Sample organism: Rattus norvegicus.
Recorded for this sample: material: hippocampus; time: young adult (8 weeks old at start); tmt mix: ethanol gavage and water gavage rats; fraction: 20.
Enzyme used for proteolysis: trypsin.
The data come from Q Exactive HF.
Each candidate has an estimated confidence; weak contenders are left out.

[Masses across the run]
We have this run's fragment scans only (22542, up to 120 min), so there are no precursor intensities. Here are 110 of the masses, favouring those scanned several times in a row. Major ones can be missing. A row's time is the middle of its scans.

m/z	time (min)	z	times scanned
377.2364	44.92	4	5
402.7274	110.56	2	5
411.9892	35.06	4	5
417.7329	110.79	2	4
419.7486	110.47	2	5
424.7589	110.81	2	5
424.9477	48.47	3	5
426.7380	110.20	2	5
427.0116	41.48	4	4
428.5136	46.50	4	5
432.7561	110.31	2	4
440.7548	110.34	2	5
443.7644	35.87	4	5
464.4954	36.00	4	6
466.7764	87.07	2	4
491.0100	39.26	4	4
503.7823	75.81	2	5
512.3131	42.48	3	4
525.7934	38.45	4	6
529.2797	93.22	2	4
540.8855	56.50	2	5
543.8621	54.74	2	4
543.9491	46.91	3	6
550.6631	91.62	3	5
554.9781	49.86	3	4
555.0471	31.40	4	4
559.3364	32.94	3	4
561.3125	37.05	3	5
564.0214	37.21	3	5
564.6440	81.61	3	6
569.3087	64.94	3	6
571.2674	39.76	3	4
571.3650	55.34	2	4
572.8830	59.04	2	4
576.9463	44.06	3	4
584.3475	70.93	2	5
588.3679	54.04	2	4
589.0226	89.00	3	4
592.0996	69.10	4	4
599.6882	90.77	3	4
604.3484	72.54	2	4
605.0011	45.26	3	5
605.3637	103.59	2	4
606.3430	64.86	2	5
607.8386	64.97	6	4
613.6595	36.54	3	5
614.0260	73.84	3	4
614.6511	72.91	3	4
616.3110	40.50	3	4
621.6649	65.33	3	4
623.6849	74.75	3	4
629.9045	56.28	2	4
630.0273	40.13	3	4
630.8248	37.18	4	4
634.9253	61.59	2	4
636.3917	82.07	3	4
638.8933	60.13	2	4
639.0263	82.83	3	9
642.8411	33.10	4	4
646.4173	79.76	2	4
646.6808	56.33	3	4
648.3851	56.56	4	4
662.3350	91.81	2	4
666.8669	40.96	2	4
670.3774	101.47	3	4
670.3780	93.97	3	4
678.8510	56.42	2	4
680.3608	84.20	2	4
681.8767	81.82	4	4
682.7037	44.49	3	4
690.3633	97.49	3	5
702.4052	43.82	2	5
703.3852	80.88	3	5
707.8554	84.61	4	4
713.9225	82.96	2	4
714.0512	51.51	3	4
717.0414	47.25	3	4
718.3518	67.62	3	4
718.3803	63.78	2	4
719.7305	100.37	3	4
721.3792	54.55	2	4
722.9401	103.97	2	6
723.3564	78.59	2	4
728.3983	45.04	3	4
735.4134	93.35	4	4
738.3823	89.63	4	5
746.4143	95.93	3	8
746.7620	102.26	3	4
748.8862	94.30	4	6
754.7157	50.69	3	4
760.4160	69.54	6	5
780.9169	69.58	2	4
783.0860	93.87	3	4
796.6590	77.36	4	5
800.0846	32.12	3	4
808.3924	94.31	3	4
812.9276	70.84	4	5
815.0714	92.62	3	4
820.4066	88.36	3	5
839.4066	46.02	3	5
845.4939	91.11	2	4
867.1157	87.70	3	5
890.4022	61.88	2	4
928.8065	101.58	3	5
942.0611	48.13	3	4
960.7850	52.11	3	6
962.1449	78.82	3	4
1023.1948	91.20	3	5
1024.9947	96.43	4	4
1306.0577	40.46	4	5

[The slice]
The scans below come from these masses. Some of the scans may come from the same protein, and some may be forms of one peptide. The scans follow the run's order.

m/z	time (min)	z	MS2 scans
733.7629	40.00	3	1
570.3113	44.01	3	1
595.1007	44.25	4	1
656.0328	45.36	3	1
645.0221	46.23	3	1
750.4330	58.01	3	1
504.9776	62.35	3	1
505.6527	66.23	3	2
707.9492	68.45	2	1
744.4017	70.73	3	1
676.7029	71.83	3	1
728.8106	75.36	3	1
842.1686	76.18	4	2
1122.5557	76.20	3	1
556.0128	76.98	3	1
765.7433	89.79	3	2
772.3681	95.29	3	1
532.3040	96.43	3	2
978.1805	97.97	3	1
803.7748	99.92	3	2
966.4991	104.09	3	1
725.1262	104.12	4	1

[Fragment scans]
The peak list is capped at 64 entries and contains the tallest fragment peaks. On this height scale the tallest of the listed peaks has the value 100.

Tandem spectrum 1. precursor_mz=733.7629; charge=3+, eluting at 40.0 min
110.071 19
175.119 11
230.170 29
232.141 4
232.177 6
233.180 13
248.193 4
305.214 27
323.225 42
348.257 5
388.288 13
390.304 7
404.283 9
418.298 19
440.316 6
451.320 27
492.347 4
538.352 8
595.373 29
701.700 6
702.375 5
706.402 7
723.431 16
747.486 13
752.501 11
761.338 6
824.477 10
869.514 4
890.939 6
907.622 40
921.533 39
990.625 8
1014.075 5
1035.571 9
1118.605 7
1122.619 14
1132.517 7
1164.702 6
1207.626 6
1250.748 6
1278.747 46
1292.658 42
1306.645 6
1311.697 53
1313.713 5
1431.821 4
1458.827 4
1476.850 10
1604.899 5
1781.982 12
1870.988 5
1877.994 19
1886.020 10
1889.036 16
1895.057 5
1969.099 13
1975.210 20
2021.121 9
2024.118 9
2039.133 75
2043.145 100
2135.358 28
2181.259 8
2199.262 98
Identified fragments: y1 451.320, y2 538.352, y3 595.373, y4 723.431, y5 824.477, y6 921.533, y7 1035.571, y9 1292.658, y11 1781.982, b1 418.298, b3 907.622, b5 1164.702, b6 1278.747, b8 1476.850, b9 1604.899, y4-NH3 706.402, b8-H2O 1458.827, a1 390.304, a6 1250.748, precursor 2199.262, cleaved tag 305.214
Likeliest peptide: (tmtpro)-LGK(tmtpro)PC(cam)NPTQGSK(tmtpro) (0.99)

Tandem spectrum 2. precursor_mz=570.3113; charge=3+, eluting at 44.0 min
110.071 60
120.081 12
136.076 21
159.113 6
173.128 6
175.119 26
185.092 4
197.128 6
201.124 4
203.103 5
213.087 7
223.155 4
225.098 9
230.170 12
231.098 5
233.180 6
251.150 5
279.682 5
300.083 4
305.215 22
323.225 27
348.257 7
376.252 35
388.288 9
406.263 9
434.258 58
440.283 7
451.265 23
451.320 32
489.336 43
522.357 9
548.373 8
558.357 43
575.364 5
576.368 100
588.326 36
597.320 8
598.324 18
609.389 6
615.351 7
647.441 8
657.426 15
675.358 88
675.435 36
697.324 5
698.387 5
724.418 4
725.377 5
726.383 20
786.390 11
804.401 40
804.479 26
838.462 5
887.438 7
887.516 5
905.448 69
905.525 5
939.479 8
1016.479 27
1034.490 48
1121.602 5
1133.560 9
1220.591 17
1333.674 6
Identified fragments: y1 175.119, y3 451.265, y4 588.326, y5 675.358, y6 804.401, y7 905.448, y8 1034.490, y9 1133.560, y10 1220.591, y11 1333.674, b1 376.252, b2 489.336, b3 576.368, b4 675.435, b5 804.479, b6 905.525, b8 1121.602, y6-H2O 786.390, y7-H2O 887.438, y8-H2O 1016.479, b3-H2O 558.357, b4-H2O 657.426, b6-H2O 887.516, a1 348.257, a3 548.373, a4 647.441, int. LS-CO 173.128, int. LS 201.124, int. ET-CO 203.103, int. ET-H2O 213.087, int. HI-CO 223.155, int. SH 225.098, int. ET 231.098, int. HI 251.150, imm(H) 110.071, imm(Y) 136.076, cleaved tag 305.215
Likeliest peptide: (tmtpro)-ALSVETESHIYR (0.99)

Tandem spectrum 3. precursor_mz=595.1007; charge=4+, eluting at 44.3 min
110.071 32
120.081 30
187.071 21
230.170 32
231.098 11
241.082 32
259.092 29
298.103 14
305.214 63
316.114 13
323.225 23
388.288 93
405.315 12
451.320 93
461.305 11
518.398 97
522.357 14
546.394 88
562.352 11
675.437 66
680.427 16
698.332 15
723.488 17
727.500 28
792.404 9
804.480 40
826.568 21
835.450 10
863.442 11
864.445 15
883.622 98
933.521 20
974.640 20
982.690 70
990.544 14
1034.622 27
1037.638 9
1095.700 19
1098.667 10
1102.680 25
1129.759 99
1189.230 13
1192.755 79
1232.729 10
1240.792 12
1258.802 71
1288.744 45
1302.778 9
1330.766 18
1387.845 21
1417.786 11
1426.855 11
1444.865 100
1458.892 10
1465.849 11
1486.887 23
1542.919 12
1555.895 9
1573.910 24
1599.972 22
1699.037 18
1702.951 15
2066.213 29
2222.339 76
Identified fragments: y1 451.320, y2 883.622, y3 982.690, y4 1129.759, y5 1258.802, y6 1387.845, y7 1444.865, y8 1573.910, y9 1702.951, b2 546.394, b3 675.437, b4 804.480, b5 933.521, b6 990.544, y5-H2O 1240.792, y7-H2O 1426.855, y8-H2O 1555.895, a1 405.315, a2 518.398, int. EG 187.071, int. EE-CO 231.098, int. EE-H2O 241.082, int. EE 259.092, int. EEG-H2O 298.103, int. EEG 316.114, imm(F) 120.081, cleaved tag 305.214
Likeliest peptide: (tmtpro)-KLEEEGEEFVK(tmtpro)K(tmtpro) (0.80); else K(tmtpro)LEEEGEEFVK(tmtpro)K(tmtpro) (0.20)
These differ only in where the modification sits.

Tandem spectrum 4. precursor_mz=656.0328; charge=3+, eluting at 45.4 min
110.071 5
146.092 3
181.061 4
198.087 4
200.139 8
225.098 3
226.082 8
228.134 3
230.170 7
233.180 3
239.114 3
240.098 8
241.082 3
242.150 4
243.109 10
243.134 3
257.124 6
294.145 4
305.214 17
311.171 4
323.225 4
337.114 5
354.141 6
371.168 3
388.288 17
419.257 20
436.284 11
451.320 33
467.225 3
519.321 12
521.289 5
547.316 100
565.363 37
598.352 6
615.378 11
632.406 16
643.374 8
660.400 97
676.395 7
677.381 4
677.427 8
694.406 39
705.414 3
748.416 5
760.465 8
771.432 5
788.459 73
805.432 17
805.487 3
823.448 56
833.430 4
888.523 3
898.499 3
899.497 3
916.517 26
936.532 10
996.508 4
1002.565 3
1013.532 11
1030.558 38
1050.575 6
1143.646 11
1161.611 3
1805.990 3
Identified fragments: y1 451.320, y2 565.363, y3 694.406, y4 823.448, y5 936.532, y6 1050.575, b1 419.257, b2 547.316, b3 660.400, b4 788.459, b5 916.517, b6 1030.558, b7 1143.646, y3-H2O 676.395, y3-NH3 677.381, y4-H2O 805.432, y7-NH3 1161.611, b3-NH3 643.374, b4-NH3 771.432, b5-H2O 898.499, b5-NH3 899.497, b6-NH3 1013.532, a2 519.321, a3 632.406, a4 760.465, a5 888.523, a6 1002.565, int. NI-CO 200.139, int. NI 228.134, int. QL 242.150, int. QN 243.109, int. IE 243.134, int. QQ 257.124, int. QQN 371.168, cleaved tag 305.214
Likeliest peptide: (tmtpro)-NQLQQNIEENK(tmtpro) (0.99)

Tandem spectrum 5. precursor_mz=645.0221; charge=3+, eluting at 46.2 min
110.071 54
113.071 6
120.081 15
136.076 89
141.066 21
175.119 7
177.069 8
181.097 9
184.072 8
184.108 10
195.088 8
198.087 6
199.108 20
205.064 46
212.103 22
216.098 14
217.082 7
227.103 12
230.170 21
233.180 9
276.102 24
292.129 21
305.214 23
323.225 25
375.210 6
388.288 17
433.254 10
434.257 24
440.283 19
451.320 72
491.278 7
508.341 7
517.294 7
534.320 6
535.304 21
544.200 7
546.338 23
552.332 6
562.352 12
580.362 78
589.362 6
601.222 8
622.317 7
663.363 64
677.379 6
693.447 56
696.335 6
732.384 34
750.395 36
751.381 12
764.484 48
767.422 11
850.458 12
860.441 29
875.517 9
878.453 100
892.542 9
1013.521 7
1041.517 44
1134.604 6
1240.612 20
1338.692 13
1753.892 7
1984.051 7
Identified fragments: y1 451.320, y2 580.362, y3 693.447, y4 764.484, y5 892.542, b1 434.257, b2 535.304, b3 663.363, b4 750.395, b5 878.453, b6 1041.517, b8 1240.612, y2-H2O 562.352, y5-NH3 875.517, b2-H2O 517.294, b4-H2O 732.384, b5-H2O 860.441, a5 850.458, a6 1013.521, int. QS-H2O 198.087, int. QS 216.098, int. QY 292.129, imm(Y) 136.076, cleaved tag 305.214
Likeliest peptide: (tmtpro)-ETQSQYQALEK(tmtpro) (0.99)

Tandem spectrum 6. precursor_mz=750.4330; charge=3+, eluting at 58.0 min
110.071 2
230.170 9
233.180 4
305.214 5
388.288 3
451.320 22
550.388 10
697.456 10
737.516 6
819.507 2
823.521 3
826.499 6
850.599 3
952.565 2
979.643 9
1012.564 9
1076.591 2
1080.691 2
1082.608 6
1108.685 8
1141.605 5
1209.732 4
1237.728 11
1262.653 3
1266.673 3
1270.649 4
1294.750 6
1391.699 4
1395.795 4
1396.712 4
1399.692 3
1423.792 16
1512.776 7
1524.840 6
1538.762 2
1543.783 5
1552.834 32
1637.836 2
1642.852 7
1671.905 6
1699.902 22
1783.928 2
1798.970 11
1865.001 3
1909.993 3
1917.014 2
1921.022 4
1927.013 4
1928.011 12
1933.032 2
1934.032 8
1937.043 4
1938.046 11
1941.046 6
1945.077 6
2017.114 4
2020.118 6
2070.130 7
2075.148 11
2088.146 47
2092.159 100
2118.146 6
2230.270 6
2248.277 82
Identified fragments: y1 451.320, y2 550.388, y3 697.456, y4 826.499, y6 1012.564, y7 1141.605, y8 1270.649, y9 1399.692, y10 1512.776, b1 737.516, b2 850.599, b3 979.643, b4 1108.685, b5 1237.728, b6 1294.750, b7 1423.792, b8 1552.834, b9 1699.902, b10 1798.970, a4 1080.691, a5 1209.732, a7 1395.795, a8 1524.840, a9 1671.905, cleaved tag 305.214
Likeliest peptide: (tmtpro)-K(tmtpro)LEEEGEEFVK(tmtpro) (0.99)

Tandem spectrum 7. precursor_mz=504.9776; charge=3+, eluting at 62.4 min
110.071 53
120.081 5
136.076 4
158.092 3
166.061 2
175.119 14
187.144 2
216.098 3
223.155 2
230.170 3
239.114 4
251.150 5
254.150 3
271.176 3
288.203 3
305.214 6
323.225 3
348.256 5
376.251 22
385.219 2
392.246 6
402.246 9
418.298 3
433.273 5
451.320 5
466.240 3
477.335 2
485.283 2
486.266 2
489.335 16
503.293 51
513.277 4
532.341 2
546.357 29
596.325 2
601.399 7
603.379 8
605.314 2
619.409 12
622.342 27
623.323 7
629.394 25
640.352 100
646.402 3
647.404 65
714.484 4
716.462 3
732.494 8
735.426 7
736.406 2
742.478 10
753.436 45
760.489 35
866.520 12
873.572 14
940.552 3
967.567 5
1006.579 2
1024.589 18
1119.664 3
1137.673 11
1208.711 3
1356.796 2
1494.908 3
Identified fragments: y1 175.119, y2 288.203, y3 402.246, y4 503.293, y5 640.352, y6 753.436, y7 866.520, y8 967.567, y9 1024.589, y10 1137.673, b1 376.251, b2 489.335, b3 546.357, b4 647.404, b5 760.489, b6 873.572, y1-NH3 158.092, y2-NH3 271.176, y3-NH3 385.219, y4-H2O 485.283, y4-NH3 486.266, y5-H2O 622.342, y5-NH3 623.323, y6-H2O 735.426, y6-NH3 736.406, y9-H2O 1006.579, y10-H2O 1119.664, b4-H2O 629.394, b5-H2O 742.478, a1 348.256, a4 619.409, a5 732.494, int. TN 216.098, int. LH-CO 223.155, int. HT 239.114, int. LH 251.150, int. LHTN 466.240, imm(H) 110.071, cleaved tag 305.214
Likeliest peptide: (tmtpro)-ALGTLLHTNLR (0.99)

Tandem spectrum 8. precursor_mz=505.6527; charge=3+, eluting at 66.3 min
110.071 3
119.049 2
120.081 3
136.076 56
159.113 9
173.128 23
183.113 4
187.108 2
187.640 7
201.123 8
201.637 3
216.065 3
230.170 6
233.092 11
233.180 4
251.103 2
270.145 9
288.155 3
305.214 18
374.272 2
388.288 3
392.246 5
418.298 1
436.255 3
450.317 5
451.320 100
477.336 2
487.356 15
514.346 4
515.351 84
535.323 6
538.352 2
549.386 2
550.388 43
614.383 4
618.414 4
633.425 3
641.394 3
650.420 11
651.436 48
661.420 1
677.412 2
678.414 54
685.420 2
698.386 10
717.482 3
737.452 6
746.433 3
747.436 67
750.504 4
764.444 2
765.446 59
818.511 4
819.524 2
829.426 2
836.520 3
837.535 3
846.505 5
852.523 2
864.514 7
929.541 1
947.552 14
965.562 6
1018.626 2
Identified fragments: y1 451.320, y2 550.388, y3 651.436, y4 750.504, y5 837.535, b2 515.351, b3 678.414, b4 765.446, b5 864.514, b6 965.562, y3-H2O 633.425, y5-H2O 819.524, b4-H2O 747.436, b5-H2O 846.505, b6-H2O 947.552, a1 374.272, a2 487.356, a3 650.420, a4 737.452, a5 836.520, int. SV-CO 159.113, int. VT-CO 173.128, int. VT-H2O 183.113, int. SV 187.108, int. VT 201.123, int. YS-H2O 233.092, int. YS 251.103, int. SVT-H2O 270.145, int. SVT 288.155, imm(Y) 136.076, cleaved tag 305.214
Likeliest peptide: (tmtpro)-PLYSVTVK(tmtpro) (0.99)

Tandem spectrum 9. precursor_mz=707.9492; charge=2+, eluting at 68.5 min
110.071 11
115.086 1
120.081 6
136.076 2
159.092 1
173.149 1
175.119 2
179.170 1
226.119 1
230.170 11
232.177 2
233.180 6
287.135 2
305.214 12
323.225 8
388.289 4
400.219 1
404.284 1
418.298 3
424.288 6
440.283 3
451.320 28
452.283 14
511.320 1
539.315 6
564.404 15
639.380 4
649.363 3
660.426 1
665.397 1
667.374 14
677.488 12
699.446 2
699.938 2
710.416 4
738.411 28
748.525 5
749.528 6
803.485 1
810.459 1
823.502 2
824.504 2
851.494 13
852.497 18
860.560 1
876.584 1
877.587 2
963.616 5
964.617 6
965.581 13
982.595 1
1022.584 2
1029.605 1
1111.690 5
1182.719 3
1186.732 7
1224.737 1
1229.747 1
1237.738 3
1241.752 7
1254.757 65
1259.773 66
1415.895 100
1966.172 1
Identified fragments: y1 451.320, y2 564.404, y3 677.488, y4 748.525, y5 876.584, y6 963.616, b1 452.283, b2 539.315, b3 667.374, b4 738.411, b5 851.494, b3-H2O 649.363, a1 424.288, a2 511.320, a3 639.380, a4 710.416, a5 823.502, int. SQA 287.135, int. SQAL 400.219, imm(F) 120.081, cleaved tag 305.214
Likeliest peptide: (tmtpro)-FSQALLK(tmtpro) (0.99)

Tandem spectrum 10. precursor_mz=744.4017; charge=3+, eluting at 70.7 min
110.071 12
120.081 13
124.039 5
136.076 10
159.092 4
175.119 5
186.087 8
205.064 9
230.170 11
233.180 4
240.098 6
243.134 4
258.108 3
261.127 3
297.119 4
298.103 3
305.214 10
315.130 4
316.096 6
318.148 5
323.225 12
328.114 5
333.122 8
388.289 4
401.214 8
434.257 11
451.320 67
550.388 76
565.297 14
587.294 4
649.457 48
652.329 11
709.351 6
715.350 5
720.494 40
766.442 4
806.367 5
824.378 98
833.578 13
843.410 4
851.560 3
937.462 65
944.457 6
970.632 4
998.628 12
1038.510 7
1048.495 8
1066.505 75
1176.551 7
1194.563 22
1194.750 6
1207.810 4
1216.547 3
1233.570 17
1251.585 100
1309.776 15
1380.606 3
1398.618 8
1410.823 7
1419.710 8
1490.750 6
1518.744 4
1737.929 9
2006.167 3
Identified fragments: y1 451.320, y2 550.388, y3 649.457, y4 720.494, y5 833.578, b1 434.257, b2 565.297, b3 652.329, b4 709.351, b5 824.378, b6 937.462, b7 1066.505, b8 1194.563, b9 1251.585, b10 1398.618, b5-H2O 806.367, b7-H2O 1048.495, b8-H2O 1176.551, b9-H2O 1233.570, b10-H2O 1380.606, b12-CH4SO 1518.744, a7 1038.510, int. QG 186.087, int. GM(ox) 205.064, int. EQ-H2O 240.098, int. LE 243.134, int. EQ 258.108, int. M(ox)L 261.127, int. EQG-H2O 297.119, int. EQG 315.130, int. GM(ox)L 318.148, int. QGM(ox) 333.122, cleaved tag 305.214
Likeliest peptide: (tmtpro)-EMSGDLEQGM(ox)LAVVK(tmtpro) (0.99)

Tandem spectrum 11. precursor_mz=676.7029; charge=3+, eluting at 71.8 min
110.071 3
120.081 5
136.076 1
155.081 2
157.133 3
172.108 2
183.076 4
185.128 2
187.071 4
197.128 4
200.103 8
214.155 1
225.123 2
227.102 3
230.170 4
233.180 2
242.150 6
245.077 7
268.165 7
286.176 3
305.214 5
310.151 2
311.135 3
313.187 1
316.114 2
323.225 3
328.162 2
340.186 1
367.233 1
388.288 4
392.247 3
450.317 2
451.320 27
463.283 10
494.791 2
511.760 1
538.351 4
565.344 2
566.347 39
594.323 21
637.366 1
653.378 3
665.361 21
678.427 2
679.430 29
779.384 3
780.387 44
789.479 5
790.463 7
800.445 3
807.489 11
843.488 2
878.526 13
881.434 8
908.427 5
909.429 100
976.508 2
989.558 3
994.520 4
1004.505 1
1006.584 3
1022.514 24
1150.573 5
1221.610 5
Identified fragments: y1 451.320, y2 566.347, y3 679.430, y4 807.489, y5 878.526, y6 1006.584, b1 392.247, b2 463.283, b3 594.323, b4 665.361, b5 780.387, b6 909.429, b7 1022.514, b8 1150.573, b9 1221.610, y4-H2O 789.479, y4-NH3 790.463, y6-NH3 989.558, y6-H2O++ 494.791, b7-H2O 1004.505, a4 637.366, a6 881.434, a7 994.520, int. QA-CO 172.108, int. AD 187.071, int. QA 200.103, int. IQ-CO 214.155, int. IQ 242.150, int. DE 245.077, int. IQA 313.187, int. ADE 316.114, int. QAQ 328.162, cleaved tag 305.214
Likeliest peptide: (tmtpro)-SAMADEIQAQLDK(tmtpro) (0.99)

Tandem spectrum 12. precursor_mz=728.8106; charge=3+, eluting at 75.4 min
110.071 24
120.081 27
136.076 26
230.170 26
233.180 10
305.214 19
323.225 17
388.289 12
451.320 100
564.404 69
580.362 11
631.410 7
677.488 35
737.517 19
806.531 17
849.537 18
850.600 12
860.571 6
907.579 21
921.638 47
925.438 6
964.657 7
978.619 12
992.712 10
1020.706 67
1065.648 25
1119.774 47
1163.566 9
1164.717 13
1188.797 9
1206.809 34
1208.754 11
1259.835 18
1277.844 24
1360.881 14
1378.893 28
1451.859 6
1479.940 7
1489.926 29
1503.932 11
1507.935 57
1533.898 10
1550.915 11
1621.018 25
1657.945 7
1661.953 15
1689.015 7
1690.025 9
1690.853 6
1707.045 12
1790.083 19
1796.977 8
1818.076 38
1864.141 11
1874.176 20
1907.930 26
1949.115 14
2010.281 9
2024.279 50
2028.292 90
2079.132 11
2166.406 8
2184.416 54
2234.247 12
Identified fragments: y1 451.320, y2 564.404, y3 677.488, y4 806.531, y5 907.579, y6 978.619, y7 1065.648, y8 1164.717, b1 737.517, b2 850.600, b3 921.638, b4 1020.706, b5 1119.774, b6 1206.809, b7 1277.844, b8 1378.893, b9 1507.935, b10 1621.018, b6-H2O 1188.797, b7-H2O 1259.835, b8-H2O 1360.881, b9-H2O 1489.926, a4 992.712, a9 1479.940, precursor 2184.416, cleaved tag 305.214
Likeliest peptide: (tmtpro)-K(tmtpro)LAVVSATEILK(tmtpro) (0.99)

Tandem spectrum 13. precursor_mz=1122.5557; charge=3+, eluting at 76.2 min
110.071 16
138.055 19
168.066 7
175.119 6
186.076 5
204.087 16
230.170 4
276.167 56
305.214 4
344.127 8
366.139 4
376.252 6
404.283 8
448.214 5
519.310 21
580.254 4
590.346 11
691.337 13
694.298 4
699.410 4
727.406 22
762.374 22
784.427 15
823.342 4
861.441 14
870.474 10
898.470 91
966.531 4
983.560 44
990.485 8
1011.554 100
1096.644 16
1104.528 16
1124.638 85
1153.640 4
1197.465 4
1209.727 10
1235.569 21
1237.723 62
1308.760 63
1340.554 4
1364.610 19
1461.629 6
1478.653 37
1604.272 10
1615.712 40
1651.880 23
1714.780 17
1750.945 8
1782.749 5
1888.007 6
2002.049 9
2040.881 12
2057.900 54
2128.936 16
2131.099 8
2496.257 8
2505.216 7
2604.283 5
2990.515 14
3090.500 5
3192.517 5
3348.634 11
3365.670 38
Identified fragments: y1 175.119, y2 276.167, y4 448.214, y7 691.337, y8 762.374, y9 861.441, y10 990.485, y11 1104.528, y12 1235.569, y13 1364.610, y14 1478.653, y15 1615.712, y16 1714.780, y19 2057.900, y20 2128.936, b1 404.283, b2 519.310, b3 590.346, b4 727.406, b5 784.427, b6 898.470, b7 1011.554, b8 1124.638, b9 1237.723, b10 1308.760, b13 1651.880, b14 1750.945, b15 1888.007, b16 2002.049, b17 2131.099, b20 2505.216, b21 2604.283, b27 3090.500, y14-NH3 1461.629, y19-NH3 2040.881, a4 699.410, a6 870.474, a7 983.560, a8 1096.644, a9 1209.727, precursor 3365.670, int. PMD 344.127, int. PMDVH 580.254, int. PMDVHN 694.298, imm(H) 110.071, cleaved tag 305.214
Likeliest peptide: (tmtpro)-VDAHGNILLAPMDVHNEMNEVAGSVGDTR (0.99)

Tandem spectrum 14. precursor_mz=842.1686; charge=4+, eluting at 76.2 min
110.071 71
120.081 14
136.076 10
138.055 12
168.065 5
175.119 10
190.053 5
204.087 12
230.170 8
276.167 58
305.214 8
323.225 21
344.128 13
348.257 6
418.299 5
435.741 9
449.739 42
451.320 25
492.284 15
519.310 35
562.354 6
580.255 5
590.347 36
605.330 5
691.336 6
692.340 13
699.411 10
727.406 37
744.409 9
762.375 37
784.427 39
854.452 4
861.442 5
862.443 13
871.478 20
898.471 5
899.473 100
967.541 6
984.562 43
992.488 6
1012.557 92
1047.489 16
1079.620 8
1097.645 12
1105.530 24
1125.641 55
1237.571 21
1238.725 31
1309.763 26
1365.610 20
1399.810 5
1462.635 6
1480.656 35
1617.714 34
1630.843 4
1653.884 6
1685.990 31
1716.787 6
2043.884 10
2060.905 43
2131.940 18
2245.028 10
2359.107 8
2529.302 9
Same neutral mass as scan 13, at another charge and at about the same time. Shared peaks include scan 13's b4, b5, b6, y1, y2, y7, y8 and y9.
Identified fragments: y1 175.119, y2 276.167, y7 691.336, y8 762.375, y9 861.442, b2 519.310, b3 590.347, b4 727.406, b5 784.427, b6 898.471, b6++ 449.739, b26+++ 992.488, a3 562.354, a4 699.411, int. PMD 344.128, int. PMDVH 580.255, imm(H) 110.071, cleaved tag 305.214
Likeliest peptide: (tmtpro)-VDAHGNILLAPMDVHNEMNEVAGSVGDTR (0.90)

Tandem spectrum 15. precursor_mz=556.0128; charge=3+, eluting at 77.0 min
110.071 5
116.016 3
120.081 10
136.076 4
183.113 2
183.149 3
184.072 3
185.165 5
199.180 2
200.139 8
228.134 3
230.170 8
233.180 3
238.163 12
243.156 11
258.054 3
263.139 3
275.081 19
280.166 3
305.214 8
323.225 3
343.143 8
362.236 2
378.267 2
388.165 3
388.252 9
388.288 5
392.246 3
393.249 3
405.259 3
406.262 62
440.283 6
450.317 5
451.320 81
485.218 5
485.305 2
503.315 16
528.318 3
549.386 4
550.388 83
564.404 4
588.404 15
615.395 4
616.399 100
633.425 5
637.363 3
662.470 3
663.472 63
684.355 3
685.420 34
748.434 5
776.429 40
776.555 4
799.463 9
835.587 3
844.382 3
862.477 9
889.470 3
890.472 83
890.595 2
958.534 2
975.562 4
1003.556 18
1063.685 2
Identified fragments: y1 451.320, y2 550.388, y3 663.472, y4 776.555, y5 890.595, b1 406.262, b2 503.315, b3 616.399, b4 776.429, b5 890.472, b6 1003.556, b2-H2O 485.305, a1 378.267, a3 588.404, a4 748.434, a5 862.477, a6 975.562, int. NI-CO 200.139, int. NI 228.134, int. C(cam)N 275.081, int. LC(cam)N 388.165, int. PLC(cam)N 485.218, cleaved tag 305.214
Likeliest peptide: (tmtpro)-TPLC(cam)NILVK(tmtpro) (0.99)

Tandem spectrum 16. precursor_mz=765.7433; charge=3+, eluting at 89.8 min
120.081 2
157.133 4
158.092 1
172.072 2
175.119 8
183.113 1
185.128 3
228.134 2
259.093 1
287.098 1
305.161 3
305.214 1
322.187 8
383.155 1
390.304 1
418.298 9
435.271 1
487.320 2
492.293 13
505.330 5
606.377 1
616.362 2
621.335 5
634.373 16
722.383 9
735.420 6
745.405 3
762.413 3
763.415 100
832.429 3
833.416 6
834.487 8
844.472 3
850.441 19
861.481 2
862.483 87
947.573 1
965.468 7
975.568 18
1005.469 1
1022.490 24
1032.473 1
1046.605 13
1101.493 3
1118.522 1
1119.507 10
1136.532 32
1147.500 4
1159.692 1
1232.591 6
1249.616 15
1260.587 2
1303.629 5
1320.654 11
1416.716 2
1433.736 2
Identified fragments: y1 175.119, y2 322.187, y3 435.271, y4 492.293, y5 621.335, y6 722.383, y7 850.441, y8 965.468, y9 1022.490, y10 1136.532, y11 1249.616, y12 1320.654, y13 1433.736, b1 418.298, b2 505.330, b3 634.373, b4 763.415, b5 862.483, b6 975.568, b7 1046.605, b8 1159.692, y1-NH3 158.092, y2-NH3 305.161, y7-H2O 832.429, y7-NH3 833.416, y9-NH3 1005.469, y10-H2O 1118.522, y10-NH3 1119.507, y11-NH3 1232.591, y12-NH3 1303.629, y13-NH3 1416.716, b2-H2O 487.320, b3-H2O 616.362, b4-H2O 745.405, b5-H2O 844.472, a1 390.304, a3 606.377, a4 735.420, a5 834.487, a6 947.573, int. LA-CO 157.133, int. NG 172.072, int. LA 185.128, int. LN 228.134, int. EE 259.093, int. NGD 287.098, imm(F) 120.081, cleaved tag 305.214
Likeliest peptide: (tmtpro)-LSEEVLALNGDQTEGIFR (0.99)

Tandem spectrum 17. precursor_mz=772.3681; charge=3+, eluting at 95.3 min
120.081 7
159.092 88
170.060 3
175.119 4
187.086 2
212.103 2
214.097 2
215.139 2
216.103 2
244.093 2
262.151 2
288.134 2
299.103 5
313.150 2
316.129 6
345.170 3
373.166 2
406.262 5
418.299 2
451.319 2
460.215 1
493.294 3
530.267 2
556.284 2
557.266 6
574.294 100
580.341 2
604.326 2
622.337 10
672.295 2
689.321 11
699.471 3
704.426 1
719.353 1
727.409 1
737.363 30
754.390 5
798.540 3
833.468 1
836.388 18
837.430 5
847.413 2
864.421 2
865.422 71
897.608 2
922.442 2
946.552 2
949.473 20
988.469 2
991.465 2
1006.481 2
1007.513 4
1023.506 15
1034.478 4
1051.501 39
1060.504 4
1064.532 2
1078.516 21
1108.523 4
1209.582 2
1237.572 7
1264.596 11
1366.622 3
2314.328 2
Identified fragments: y1 175.119, y2 262.151, y5 574.294, y6 689.321, y7 836.388, y8 949.473, y9 1078.516, y10 1264.596, b1 406.262, b2 493.294, b3 622.337, b4 737.363, b5 865.422, b6 1051.501, b7 1237.572, b8 1366.622, y4-NH3 460.215, y5-H2O 556.284, y5-NH3 557.266, y6-NH3 672.295, y9-H2O 1060.504, b3-H2O 604.326, b4-H2O 719.353, b5-H2O 847.413, b6-NH3 1034.478, a5 837.430, a6 1023.506, a7 1209.582, int. PN 212.103, int. DQ 244.093, int. WE-CO 288.134, int. PNT 313.150, int. WE 316.129, int. WW-CO 345.170, int. WW 373.166, imm(F) 120.081, imm(W) 159.092
Likeliest peptide: (tmtpro)-TSEDQWWELFDPNTSR (0.99)

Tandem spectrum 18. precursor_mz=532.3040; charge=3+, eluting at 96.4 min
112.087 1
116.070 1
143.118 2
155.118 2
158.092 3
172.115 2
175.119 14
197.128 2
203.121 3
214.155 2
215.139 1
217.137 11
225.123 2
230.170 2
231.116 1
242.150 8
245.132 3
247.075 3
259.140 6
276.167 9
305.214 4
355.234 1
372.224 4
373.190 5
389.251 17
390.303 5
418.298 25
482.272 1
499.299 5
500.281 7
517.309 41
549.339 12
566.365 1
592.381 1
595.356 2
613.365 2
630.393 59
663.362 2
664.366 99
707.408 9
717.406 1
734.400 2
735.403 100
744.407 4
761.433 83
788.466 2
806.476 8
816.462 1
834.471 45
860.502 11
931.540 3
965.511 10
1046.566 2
Identified fragments: y1 175.119, y2 276.167, y3 389.251, y4 517.309, y5 630.393, y6 761.433, y7 860.502, y8 931.540, y9 1046.566, b1 418.298, b2 549.339, b3 664.366, b4 735.403, b5 834.471, b6 965.511, y1-NH3 158.092, y2-NH3 259.140, y3-NH3 372.224, y4-H2O 499.299, y4-NH3 500.281, y5-NH3 613.365, y6-NH3 744.407, b5-H2O 816.462, a1 390.303, a4 707.408, a5 806.476, int. LT-H2O 197.128, int. VM-CO 203.121, int. LQ-CO 214.155, int. LT 215.139, int. ML-CO 217.137, int. VM 231.116, int. LQ 242.150, int. ML 245.132, int. MD 247.075, int. LQL 355.234, int. MLQ 373.190, imm(R-NH3) 112.087, cleaved tag 305.214
Likeliest peptide: (tmtpro)-LMDAVMLQLTR (0.99)

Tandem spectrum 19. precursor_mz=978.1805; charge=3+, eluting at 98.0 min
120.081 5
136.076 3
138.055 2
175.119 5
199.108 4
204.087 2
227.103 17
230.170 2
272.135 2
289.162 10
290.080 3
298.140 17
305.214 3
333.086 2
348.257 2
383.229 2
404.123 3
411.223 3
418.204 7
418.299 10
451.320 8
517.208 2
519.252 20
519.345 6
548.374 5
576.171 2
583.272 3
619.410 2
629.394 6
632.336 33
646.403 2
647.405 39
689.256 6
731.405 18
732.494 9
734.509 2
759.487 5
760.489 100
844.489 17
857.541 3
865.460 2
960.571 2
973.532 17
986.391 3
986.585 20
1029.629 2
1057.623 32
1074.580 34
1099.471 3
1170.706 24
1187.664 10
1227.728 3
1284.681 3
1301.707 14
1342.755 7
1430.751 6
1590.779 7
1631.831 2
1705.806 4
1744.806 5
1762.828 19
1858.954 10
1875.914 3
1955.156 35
Identified fragments: y1 175.119, y2 289.162, y3 418.204, y4 519.252, y5 632.336, y6 731.405, y7 844.489, y8 973.532, y9 1074.580, y10 1187.664, y11 1301.707, y12 1430.751, y13 1590.779, y14 1705.806, y15 1762.828, y16 1875.914, b1 418.299, b2 519.345, b3 647.405, b4 760.489, b5 857.541, b6 986.585, b7 1057.623, b8 1170.706, b9 1227.728, b10 1342.755, b12 1631.831, b14 1858.954, y2-NH3 272.135, y11-NH3 1284.681, y15-H2O 1744.806, b3-H2O 629.394, a3 619.410, a4 732.494, a7 1029.629, int. PE-CO 199.108, int. PE 227.103, int. C(cam)E 290.080, int. PEA 298.140, int. GDC(cam) 333.086, int. C(cam)EN 404.123, int. LPEA 411.223, int. C(cam)ENL 517.208, int. PEAIGD 583.272, cleaved tag 305.214
Likeliest peptide: (tmtpro)-LTQLPEAIGDC(cam)ENLTELVLTENR (0.99)

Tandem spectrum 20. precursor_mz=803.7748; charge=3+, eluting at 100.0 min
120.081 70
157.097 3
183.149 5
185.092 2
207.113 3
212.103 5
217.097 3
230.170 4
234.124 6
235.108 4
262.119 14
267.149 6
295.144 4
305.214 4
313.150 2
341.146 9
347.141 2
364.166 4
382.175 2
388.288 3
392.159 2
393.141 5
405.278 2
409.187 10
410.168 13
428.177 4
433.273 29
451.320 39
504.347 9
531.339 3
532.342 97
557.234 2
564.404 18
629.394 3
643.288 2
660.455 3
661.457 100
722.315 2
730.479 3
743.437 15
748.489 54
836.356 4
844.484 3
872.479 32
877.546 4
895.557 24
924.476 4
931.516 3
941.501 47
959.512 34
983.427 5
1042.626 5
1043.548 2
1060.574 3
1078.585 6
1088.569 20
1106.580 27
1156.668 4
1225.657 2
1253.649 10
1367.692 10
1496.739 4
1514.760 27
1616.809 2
Identified fragments: y1 451.320, y2 564.404, y3 661.457, y4 748.489, y5 895.557, y6 1042.626, y7 1156.668, b1 433.273, b2 532.342, b3 629.394, b4 743.437, b5 872.479, b6 959.512, b7 1106.580, b8 1253.649, b9 1367.692, b10 1514.760, y4-H2O 730.479, y5-H2O 877.546, b6-H2O 941.501, b7-H2O 1088.569, b10-H2O 1496.739, a1 405.278, a2 504.347, a5 844.484, a6 931.516, a7 1078.585, a8 1225.657, int. SP-CO 157.097, int. SP 185.092, int. SF-CO 207.113, int. PN 212.103, int. SF-H2O 217.097, int. FN-CO 234.124, int. SF 235.108, int. FN 262.119, int. FF-CO 267.149, int. FF 295.144, int. PNE 341.146, int. SFF-H2O 364.166, int. SFF 382.175, int. FFN 409.187, int. PNES 428.177, int. PNESFF 722.315, imm(F) 120.081, cleaved tag 305.214
Likeliest peptide: (tmtpro)-QVPNESFFNFFSPLK(tmtpro) (0.99)

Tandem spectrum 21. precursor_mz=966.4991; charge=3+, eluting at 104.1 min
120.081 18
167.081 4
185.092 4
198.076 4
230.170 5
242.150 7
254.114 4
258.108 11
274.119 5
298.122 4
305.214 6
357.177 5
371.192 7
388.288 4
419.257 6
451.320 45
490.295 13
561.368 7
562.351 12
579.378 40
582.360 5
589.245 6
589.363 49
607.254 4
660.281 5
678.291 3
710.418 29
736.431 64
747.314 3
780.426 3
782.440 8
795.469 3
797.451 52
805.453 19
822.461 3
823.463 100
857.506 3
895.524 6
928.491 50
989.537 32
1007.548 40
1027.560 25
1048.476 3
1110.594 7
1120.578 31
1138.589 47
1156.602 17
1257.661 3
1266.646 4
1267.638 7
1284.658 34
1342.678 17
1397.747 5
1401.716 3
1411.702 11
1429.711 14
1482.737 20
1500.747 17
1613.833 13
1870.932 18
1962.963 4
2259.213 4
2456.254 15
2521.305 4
Identified fragments: y1 451.320, y2 579.378, y3 710.418, y4 797.451, y5 928.491, y6 1027.560, y7 1156.602, y8 1284.658, y9 1397.747, b1 419.257, b2 490.295, b3 589.363, b4 736.431, b5 823.463, b7 1007.548, b8 1138.589, b10 1342.678, b11 1429.711, b12 1500.747, b13 1613.833, b15 1870.932, y2-NH3 562.351, y4-NH3 780.426, y8-H2O 1266.646, b5-H2O 805.453, b7-H2O 989.537, b8-H2O 1120.578, b9-H2O 1267.638, b11-H2O 1411.702, b12-H2O 1482.737, a3 561.368, a5 795.469, a8 1110.594, a11 1401.716, int. SP-H2O 167.081, int. SP 185.092, int. LQ 242.150, int. QE 258.108, int. QEV 357.177, int. LQE 371.192, int. PSMFGS 607.254, imm(F) 120.081, cleaved tag 305.214
Likeliest peptide: (tmtpro)-NAVFSPSMFGSALQEVMSMQK(tmtpro) (0.99)

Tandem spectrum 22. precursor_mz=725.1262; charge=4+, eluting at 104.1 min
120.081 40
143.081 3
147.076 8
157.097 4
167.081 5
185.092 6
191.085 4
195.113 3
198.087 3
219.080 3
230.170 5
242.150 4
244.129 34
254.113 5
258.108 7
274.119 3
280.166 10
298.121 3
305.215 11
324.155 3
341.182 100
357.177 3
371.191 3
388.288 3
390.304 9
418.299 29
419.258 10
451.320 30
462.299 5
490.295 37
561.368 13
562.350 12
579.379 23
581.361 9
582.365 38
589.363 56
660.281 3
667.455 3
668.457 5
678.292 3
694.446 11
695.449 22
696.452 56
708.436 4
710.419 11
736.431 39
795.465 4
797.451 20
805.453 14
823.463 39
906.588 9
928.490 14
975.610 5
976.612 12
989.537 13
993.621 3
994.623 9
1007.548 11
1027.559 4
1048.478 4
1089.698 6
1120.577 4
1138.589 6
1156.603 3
Same neutral mass as scan 21, at another charge and at about the same time. Shared peaks include that scan's b8, y1, y2, y3, y4, y5, y6 and y7.
Identified fragments: y1 451.320, y2 579.379, y3 710.419, y4 797.451, y5 928.490, y6 1027.559, y7 1156.603, b1 419.258, b2 490.295, b3 589.363, b4 736.431, b5 823.463, b7 1007.548, b8 1138.589, y2-NH3 562.350, b5-H2O 805.453, b7-H2O 989.537, b8-H2O 1120.577, a2 462.299, a3 561.368, a4 708.436, a5 795.465, int. SP-CO 157.097, int. SP-H2O 167.081, int. SP 185.092, int. SM-CO 191.085, int. SM 219.080, int. LQ 242.150, int. QE 258.108, int. QEV 357.177, int. LQE 371.191, imm(F) 120.081, cleaved tag 305.215
Likeliest peptide: (tmtpro)-NAVFSPSMFGSALQEVMSMQK(tmtpro) (0.99)

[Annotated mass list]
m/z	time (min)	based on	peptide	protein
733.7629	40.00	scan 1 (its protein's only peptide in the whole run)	(tmtpro)-LGK(tmtpro)PC(cam)NPTQGSK(tmtpro)	Hbs1l (rests on one peptide)
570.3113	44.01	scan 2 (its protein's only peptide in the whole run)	(tmtpro)-ALSVETESHIYR	Cyb561d2 (rests on one peptide)
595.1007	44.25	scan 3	(tmtpro)-KLEEEGEEFVK(tmtpro)K(tmtpro) (site uncertain)	Scp2
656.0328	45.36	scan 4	(tmtpro)-NQLQQNIEENK(tmtpro)	Ppp1r9a
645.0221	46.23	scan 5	(tmtpro)-ETQSQYQALEK(tmtpro)	Ppp1r9a
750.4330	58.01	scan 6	(tmtpro)-K(tmtpro)LEEEGEEFVK(tmtpro)	Scp2
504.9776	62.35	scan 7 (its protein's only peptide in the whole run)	(tmtpro)-ALGTLLHTNLR	Notch2 (rests on one peptide)
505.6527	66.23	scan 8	(tmtpro)-PLYSVTVK(tmtpro)	Usp14
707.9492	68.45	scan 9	(tmtpro)-FSQALLK(tmtpro)	Pik3c3
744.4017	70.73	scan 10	(tmtpro)-EMSGDLEQGM(ox)LAVVK(tmtpro)	Anxa11
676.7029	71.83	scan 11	(tmtpro)-SAMADEIQAQLDK(tmtpro)	Sptbn4
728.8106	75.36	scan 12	(tmtpro)-K(tmtpro)LAVVSATEILK(tmtpro)	Dnajc13
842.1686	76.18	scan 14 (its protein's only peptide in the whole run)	(tmtpro)-VDAHGNILLAPMDVHNEMNEVAGSVGDTR	Gabrb3 (rests on one peptide)
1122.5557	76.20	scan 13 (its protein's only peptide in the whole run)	(tmtpro)-VDAHGNILLAPMDVHNEMNEVAGSVGDTR	Gabrb3 (rests on one peptide)
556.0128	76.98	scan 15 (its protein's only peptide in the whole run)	(tmtpro)-TPLC(cam)NILVK(tmtpro)	Dpy19l1 (rests on one peptide)
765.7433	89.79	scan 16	(tmtpro)-LSEEVLALNGDQTEGIFR	Arhgap39
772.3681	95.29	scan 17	(tmtpro)-TSEDQWWELFDPNTSR	Arhgap39
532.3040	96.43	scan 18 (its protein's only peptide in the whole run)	(tmtpro)-LMDAVMLQLTR	Rogdi (rests on one peptide)
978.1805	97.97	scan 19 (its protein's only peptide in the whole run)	(tmtpro)-LTQLPEAIGDC(cam)ENLTELVLTENR	Lrrc1 (rests on one peptide)
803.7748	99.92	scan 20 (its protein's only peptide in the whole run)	(tmtpro)-QVPNESFFNFFSPLK(tmtpro)	Nap1l4 (rests on one peptide)
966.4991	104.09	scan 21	(tmtpro)-NAVFSPSMFGSALQEVMSMQK(tmtpro)	Arhgap39
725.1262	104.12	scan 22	(tmtpro)-NAVFSPSMFGSALQEVMSMQK(tmtpro)	Arhgap39

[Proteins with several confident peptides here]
- Scans 3 and 6: 2 peptides of Sterol carrier protein 2 (Scp2, P11915). These scans cover residues 443-454 of its 547 residues.
- Scans 4 and 5: 2 peptides of Neurabin-1 (Ppp1r9a, O35867). These scans cover residues 717-727 and 753-763 of its 1095 residues.
- Scans 16, 17, 21 and 22: 3 peptides of Rho GTPase-activating protein 39 (Arhgap39, A6HSD4). These scans cover residues 66-81, 906-926 and 941-958 of its 1203 residues.